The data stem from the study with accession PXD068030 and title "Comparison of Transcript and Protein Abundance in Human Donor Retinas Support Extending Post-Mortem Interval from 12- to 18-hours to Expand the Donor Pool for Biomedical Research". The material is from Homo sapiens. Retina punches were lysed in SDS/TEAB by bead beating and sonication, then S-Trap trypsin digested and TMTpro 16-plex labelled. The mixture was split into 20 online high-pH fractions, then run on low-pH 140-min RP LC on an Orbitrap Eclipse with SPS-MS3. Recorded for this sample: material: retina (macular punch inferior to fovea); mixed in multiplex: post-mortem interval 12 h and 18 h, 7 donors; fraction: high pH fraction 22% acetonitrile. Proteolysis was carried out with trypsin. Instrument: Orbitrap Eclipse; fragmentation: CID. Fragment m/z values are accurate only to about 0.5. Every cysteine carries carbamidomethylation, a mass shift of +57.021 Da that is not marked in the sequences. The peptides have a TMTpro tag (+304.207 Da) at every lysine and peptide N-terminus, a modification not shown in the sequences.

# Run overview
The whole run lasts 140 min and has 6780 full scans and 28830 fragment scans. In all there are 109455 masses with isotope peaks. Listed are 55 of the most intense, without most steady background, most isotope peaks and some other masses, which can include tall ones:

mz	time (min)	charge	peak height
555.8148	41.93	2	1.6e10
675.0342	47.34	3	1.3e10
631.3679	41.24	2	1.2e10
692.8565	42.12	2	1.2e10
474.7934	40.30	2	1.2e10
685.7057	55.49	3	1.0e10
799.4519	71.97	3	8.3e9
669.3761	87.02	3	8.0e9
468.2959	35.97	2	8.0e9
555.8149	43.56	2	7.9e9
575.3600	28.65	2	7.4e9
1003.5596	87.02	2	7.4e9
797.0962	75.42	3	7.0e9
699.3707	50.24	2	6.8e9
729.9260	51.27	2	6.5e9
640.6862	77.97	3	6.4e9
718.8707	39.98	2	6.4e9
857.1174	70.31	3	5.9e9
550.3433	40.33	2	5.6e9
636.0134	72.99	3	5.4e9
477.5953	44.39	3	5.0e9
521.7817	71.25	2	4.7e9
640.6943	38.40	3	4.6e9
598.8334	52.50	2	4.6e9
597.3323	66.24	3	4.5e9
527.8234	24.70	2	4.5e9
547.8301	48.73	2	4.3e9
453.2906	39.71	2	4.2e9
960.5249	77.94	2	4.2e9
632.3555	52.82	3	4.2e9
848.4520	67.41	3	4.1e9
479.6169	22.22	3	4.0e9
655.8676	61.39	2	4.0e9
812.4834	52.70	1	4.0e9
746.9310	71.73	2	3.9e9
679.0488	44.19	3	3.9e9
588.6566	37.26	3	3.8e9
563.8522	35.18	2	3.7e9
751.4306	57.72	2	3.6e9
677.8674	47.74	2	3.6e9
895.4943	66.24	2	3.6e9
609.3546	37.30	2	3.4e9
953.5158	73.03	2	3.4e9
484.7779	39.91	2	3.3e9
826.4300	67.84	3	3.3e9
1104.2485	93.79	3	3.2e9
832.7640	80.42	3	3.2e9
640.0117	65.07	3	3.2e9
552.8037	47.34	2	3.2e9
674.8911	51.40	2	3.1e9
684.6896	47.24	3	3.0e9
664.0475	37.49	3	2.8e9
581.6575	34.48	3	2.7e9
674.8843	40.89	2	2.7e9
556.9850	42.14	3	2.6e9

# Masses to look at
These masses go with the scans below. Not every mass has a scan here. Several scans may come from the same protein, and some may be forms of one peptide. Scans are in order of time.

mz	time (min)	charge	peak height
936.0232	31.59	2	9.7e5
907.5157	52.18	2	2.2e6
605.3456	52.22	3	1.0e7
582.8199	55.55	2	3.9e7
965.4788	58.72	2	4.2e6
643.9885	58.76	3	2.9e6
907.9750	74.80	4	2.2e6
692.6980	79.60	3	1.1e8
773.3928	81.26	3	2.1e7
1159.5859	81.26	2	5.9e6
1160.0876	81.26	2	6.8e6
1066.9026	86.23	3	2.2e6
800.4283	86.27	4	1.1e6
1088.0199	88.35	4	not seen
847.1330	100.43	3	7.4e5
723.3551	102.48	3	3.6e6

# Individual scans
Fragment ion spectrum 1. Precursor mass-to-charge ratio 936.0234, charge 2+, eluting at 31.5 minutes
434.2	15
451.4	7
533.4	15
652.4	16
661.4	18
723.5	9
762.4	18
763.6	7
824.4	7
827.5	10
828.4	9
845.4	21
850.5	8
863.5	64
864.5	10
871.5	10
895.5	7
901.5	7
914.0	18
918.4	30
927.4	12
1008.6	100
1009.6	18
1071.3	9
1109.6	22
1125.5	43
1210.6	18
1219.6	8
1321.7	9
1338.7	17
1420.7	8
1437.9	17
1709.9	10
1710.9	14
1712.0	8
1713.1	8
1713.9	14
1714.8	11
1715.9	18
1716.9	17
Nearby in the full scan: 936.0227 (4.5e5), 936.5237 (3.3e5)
What each peak is: b1 at 434.2; y1 at 451.4; b2 at 533.4; y3 at 652.4; b3 at 661.4; y4 at 723.5; b4 at 762.4; y5 at 824.4; b5-18 at 845.4; b5 at 863.5; b5+i at 864.5; precursor-18^2 at 927.4; y7 at 1008.6; y7+i at 1009.6; y8 at 1109.6; y9 at 1210.6; b9 at 1219.6; y10-17 at 1321.7; y10 at 1338.7; b11 at 1420.7; y11 at 1437.9
Suggested sequence: EVQTTPSTASNK [almost certain, 99%]
Protein: Lysophosphatidylcholine acyltransferase 2 (LPCAT2, Q7L5N7)

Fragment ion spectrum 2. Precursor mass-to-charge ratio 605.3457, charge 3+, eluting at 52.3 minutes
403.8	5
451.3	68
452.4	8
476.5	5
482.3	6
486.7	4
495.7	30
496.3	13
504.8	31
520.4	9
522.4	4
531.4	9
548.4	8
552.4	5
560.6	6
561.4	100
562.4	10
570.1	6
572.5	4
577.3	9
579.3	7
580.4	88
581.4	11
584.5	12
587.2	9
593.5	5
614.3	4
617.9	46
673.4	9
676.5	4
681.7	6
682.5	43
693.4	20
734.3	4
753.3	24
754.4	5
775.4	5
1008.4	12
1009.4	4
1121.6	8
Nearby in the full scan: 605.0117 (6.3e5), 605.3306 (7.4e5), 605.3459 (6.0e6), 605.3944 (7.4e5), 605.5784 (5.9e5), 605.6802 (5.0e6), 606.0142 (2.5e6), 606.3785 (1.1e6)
What each peak is: y4^2 at 403.8; y1 at 451.3; y1+i at 452.4; b7-18^2 at 495.7; b7^2 at 504.8; y7-18^2 at 522.4; y7^2 at 531.4; b8-18^2 at 552.4; b8^2 at 561.4; y2 at 580.4; y2+i at 581.4; b9^2 at 617.9; b10-18^2 at 673.4; b10^2 at 682.5; y3 at 693.4; b4 at 753.3; b4+i at 754.4; b7 at 1008.4; b7+i at 1009.4; b8 at 1121.6
Suggested sequence: AM(+15.99)TEPSALIEK [highly likely, 90%]

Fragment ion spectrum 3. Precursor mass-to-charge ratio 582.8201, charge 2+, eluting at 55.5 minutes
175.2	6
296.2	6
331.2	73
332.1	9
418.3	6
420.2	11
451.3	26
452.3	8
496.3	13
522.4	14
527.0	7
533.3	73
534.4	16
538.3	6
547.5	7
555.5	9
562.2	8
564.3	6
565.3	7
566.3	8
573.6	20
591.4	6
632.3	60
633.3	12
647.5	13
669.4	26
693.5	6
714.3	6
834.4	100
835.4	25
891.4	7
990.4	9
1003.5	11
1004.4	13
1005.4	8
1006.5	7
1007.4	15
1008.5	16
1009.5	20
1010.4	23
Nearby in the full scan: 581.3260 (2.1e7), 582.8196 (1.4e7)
What each peak is: y1 at 175.2; y3 at 331.2; b1 at 418.3; b2 at 533.3; b2+i at 534.4; precursor-18^2 at 573.6; y5 at 632.3; y5+i at 633.3; b4 at 834.4; b4+i at 835.4; b5 at 891.4; b6 at 990.4
Suggested sequence: LDWDGVR [highly likely, 95%]
Protein: Lysophosphatidylcholine acyltransferase 2 (LPCAT2, Q7L5N7)

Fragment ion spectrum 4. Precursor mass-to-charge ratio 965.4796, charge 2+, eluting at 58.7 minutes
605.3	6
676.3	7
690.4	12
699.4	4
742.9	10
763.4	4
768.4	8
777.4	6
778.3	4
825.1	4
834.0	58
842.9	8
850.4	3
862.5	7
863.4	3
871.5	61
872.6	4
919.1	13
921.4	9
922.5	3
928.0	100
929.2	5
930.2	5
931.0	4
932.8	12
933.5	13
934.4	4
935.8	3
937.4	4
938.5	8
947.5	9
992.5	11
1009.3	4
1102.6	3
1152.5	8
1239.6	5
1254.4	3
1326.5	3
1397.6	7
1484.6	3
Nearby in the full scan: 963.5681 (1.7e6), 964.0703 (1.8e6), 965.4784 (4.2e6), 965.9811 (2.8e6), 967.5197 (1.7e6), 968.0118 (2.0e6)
What each peak is: b3 at 605.3; b4 at 676.3; b5 at 763.4; b6 at 850.4; b7 at 921.4; b7+i at 922.5; y10 at 938.5; b8 at 992.5; y11 at 1009.3; b9 at 1152.5; b10 at 1239.6; y14 at 1254.4; b11 at 1326.5; b12 at 1397.6; b13 at 1484.6
Suggested sequence: SNVASSAACSSASSLGLG [highly likely, 90%]
Protein: Alpha-internexin (INA, Q16352)

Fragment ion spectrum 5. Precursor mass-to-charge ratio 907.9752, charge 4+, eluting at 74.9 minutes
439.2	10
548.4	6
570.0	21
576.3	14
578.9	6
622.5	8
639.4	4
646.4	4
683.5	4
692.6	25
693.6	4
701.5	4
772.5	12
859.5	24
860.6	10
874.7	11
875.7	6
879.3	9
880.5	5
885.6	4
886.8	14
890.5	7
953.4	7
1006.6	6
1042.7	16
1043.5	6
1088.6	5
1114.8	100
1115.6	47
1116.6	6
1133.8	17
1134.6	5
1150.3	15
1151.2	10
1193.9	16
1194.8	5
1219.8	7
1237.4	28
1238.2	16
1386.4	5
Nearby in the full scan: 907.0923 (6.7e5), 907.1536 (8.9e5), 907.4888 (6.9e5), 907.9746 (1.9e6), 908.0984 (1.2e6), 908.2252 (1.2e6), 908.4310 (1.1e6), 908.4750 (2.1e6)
What each peak is: a3 at 548.4; b3 at 576.3; b10^2 at 622.5; b5 at 772.5; b6 at 859.5; b6+i at 860.6; y20^2 at 1114.8; y21^2 at 1150.3; y22^2 at 1193.9; y23^2 or y11 at 1237.4
Suggested sequence: SALPVSPSISSAPVPVEIENLPQSPGTDQHDR [highly likely, 90%]
Protein: Band 4.1-like protein 5 (EPB41L5, Q9HCM4)

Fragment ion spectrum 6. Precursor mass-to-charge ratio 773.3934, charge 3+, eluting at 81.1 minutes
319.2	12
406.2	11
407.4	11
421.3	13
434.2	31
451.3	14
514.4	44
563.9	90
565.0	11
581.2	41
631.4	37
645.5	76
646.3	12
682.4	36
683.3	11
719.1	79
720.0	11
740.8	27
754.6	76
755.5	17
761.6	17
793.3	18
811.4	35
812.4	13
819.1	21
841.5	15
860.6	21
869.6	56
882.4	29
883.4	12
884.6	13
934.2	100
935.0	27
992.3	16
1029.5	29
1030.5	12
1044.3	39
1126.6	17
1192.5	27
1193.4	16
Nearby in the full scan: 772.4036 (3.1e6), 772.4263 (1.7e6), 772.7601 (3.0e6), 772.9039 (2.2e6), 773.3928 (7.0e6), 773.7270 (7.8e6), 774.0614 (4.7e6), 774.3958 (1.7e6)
What each peak is: y3 at 319.2; b1 at 406.2; b5^2 at 421.3; y4 at 434.2; b7^2 at 514.4; b8^2 at 563.9; y5 at 581.2; b3 at 631.4; b9^2 at 645.5; y6 at 682.4; y6+i at 683.3; b10^2 at 719.1; b11^2 at 754.6; y7-18 at 793.3; y7 at 811.4; y7+i at 812.4; b12^2 at 819.1; b5 at 841.5; b13-18^2 at 860.6; b13^2 at 869.6; y8 at 882.4; y8+i at 883.4; b14-18^2 at 934.2; y9 at 1029.5; y9+i at 1030.5; b16^2 at 1044.3; b8 at 1126.6; y10 at 1192.5; y10+i at 1193.4
Suggested sequence: TPQPIGEVYFAETFDSGR [almost certain, 99%]
Protein: Calmegin (CLGN, O14967)

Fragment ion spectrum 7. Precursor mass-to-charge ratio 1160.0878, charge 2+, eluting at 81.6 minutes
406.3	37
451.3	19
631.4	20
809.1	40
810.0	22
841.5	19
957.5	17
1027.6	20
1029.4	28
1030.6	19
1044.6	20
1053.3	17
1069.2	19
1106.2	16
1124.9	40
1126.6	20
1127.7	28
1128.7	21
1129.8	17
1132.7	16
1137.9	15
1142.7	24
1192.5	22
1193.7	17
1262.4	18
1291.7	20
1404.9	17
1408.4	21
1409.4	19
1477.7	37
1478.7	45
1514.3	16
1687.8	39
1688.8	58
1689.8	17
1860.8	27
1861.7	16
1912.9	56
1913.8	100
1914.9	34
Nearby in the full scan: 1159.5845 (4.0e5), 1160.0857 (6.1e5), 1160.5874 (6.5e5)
What each peak is: b1 at 406.3; b3 at 631.4; b5 at 841.5; b7 at 1027.6; y9 at 1029.4; y9+i at 1030.6; b8 at 1126.6; y10 at 1192.5; y11 at 1291.7; y13 at 1477.7; y15 at 1687.8; y17 at 1912.9
Suggested sequence: TPQPIGEVYFAETFDSGR with an M+1 precursor [highly likely, 90%]
Protein: Calmegin (CLGN, O14967)

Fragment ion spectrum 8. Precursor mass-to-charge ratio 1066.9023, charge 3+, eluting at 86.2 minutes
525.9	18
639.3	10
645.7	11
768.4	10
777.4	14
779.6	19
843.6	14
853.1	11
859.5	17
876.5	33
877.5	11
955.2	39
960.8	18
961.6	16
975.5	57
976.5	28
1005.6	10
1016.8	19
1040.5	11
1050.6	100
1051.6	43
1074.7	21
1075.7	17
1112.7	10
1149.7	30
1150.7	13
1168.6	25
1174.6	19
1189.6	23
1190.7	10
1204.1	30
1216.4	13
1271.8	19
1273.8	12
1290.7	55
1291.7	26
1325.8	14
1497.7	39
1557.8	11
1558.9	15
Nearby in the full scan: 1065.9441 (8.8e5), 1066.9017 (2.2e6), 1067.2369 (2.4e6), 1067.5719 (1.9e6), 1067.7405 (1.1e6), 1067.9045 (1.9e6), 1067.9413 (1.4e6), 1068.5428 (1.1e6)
What each peak is: y7^2 at 525.9; y3 at 639.3; y4 at 768.4; b4 at 777.4; b12^2 at 779.6; b13^2 at 853.1; b5 at 876.5; b5+i at 877.5; y15^2 at 955.2; b6 at 975.5; b6+i at 976.5; y16^2 at 1005.6; y7 at 1050.6; y7+i at 1051.6; b7 at 1074.7; b7+i at 1075.7; y18^2 at 1112.7; y8 at 1149.7; y8+i at 1150.7; b8 at 1189.6; b8+i at 1190.7; b20^2 at 1216.4; b21-18^2 at 1271.8; b9 at 1290.7; b9+i at 1291.7; b12 at 1557.8
Suggested sequence: ETELVVVDTPGIFDTEVPNAETSK [almost certain, 99%]
Protein: GTPase IMAP family member 4 (GIMAP4, Q9NUV9)

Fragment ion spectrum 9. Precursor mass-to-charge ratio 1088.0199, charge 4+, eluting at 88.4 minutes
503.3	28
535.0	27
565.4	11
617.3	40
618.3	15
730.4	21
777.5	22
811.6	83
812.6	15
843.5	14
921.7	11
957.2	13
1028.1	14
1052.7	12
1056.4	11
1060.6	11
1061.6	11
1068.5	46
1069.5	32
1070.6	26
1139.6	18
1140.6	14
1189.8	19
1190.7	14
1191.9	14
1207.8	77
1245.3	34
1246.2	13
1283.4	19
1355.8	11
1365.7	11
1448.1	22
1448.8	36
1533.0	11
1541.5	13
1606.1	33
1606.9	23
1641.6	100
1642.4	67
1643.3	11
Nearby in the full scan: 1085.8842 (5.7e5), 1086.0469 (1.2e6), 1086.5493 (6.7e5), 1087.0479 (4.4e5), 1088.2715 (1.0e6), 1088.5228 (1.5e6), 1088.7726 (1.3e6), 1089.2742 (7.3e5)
What each peak is: y4 at 503.3; y9^2 at 535.0; b2 at 565.4; y5 at 617.3; y5+i at 618.3; y6 at 730.4; b4 at 777.5; b9^2 at 811.6; y7 at 843.5; b7 at 1060.6; y9 at 1068.5; y9+i at 1069.5; y10 at 1139.6; y10+i at 1140.6; b15^2 or b8 at 1189.8; b20^2 at 1448.1; b21^2 at 1541.5; b22^2 at 1606.1; b23^2 at 1641.6
Suggested sequence: FIPDPN(+0.98)AEKPDDWNEDTDGEWEAPQILNPACR [more likely than not, 80%]; or FIPDPNAEKPDDWN(+0.98)EDTDGEWEAPQILNPACR [less likely, 5%]
The peaks do not settle the modification site.
Protein: Calmegin (CLGN, O14967)

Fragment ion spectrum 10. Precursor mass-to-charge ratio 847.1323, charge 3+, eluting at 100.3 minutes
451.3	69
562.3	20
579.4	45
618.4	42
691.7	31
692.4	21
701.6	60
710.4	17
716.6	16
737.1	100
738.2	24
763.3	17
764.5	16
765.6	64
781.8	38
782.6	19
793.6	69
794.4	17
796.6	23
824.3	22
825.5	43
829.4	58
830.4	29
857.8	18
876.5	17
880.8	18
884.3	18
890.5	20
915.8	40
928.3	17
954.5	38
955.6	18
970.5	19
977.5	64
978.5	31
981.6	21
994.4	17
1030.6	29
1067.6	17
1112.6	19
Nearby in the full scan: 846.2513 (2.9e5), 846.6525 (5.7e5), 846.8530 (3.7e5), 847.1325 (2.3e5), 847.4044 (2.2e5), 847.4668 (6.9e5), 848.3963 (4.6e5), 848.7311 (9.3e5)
What each peak is: y1 at 451.3; y2 at 579.4; b10-18^2 or y3-18 at 692.4; b10^2 at 701.6; y3 at 710.4; b11^2 at 737.1; b4 at 763.3; y11^2 at 781.8; b12^2 at 793.6; y4 at 825.5; b5 at 876.5; b14^2 at 915.8; y5 at 954.5; y5+i at 955.6; b6 at 977.5; b6+i at 978.5; y6 at 1067.6
Suggested sequence: EETVLTPVEVAIEDMQK [almost certain, 99%]
Protein: Dedicator of cytokinesis protein 6 (DOCK6, Q96HP0)

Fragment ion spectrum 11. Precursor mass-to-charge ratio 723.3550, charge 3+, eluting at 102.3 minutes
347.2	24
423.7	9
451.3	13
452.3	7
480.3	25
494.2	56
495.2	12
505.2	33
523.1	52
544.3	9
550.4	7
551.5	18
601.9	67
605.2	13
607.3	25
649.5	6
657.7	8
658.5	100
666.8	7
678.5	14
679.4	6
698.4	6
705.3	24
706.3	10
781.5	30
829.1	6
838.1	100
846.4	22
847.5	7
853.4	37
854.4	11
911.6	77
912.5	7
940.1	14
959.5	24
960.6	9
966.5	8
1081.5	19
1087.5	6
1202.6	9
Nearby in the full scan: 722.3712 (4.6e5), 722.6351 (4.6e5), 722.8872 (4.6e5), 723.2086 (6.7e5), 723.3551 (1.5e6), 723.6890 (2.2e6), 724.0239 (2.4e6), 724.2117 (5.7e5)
What each peak is: y3 at 347.2; b6^2 at 480.3; y4 at 494.2; y4+i at 495.2; b2 at 505.2; b7^2 at 544.3; b8^2 at 601.9; y10^2 at 605.2; y5 at 607.3; b9-18^2 at 649.5; b9^2 at 658.5; y6-17 at 705.3; y6-17+i at 706.3; b11^2 at 781.5; b12-18^2 at 829.1; b12^2 at 838.1; b5 at 846.4; b5+i at 847.5; y7 at 853.4; y7+i at 854.4; b13^2 at 911.6; b14^2 at 940.1; b6 at 959.5; b6+i at 960.6; y8 at 966.5; y9 at 1081.5; b7 at 1087.5; b8 at 1202.6
Suggested sequence: EAPEDIQDLMDIFGDR [almost certain, 99%]
Protein: GTPase IMAP family member 4 (GIMAP4, Q9NUV9)

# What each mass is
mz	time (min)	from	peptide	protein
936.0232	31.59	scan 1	EVQTTPSTASNK	LPCAT2
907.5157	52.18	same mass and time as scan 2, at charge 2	AM(+15.99)TEPSALIEK	-
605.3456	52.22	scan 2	AM(+15.99)TEPSALIEK	-
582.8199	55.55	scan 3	LDWDGVR	LPCAT2
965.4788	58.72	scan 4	SNVASSAACSSASSLGLG	INA
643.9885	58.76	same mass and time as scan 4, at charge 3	SNVASSAACSSASSLGLG	INA
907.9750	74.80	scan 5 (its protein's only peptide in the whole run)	SALPVSPSISSAPVPVEIENLPQSPGTDQHDR	EPB41L5 (rests on one peptide)
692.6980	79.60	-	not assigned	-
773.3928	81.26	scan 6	TPQPIGEVYFAETFDSGR	CLGN
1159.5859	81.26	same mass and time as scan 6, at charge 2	TPQPIGEVYFAETFDSGR	CLGN
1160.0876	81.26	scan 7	TPQPIGEVYFAETFDSGR with an M+1 precursor	CLGN
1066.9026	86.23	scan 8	ETELVVVDTPGIFDTEVPNAETSK	GIMAP4
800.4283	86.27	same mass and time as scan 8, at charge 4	ETELVVVDTPGIFDTEVPNAETSK	GIMAP4
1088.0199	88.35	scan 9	FIPDPN(+0.98)AEKPDDWNEDTDGEWEAPQILNPACR (site uncertain)	CLGN
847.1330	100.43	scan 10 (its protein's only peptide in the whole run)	EETVLTPVEVAIEDMQK	DOCK6 (rests on one peptide)
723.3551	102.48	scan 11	EAPEDIQDLMDIFGDR	GIMAP4

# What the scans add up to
- Scans 1 and 3: 2 peptides of Lysophosphatidylcholine acyltransferase 2 (LPCAT2, Q7L5N7). These scans cover residues 355-361 and 517-528 of its 544 residues.
- Scans 6, 7 and 9: 2 peptides of Calmegin (CLGN, O14967). These scans cover residues 53-70 and 321-352 of its 610 residues.
- Scans 8 and 11: 2 peptides of GTPase IMAP family member 4 (GIMAP4, Q9NUV9). These scans cover residues 78-101 and 170-185 of its 329 residues.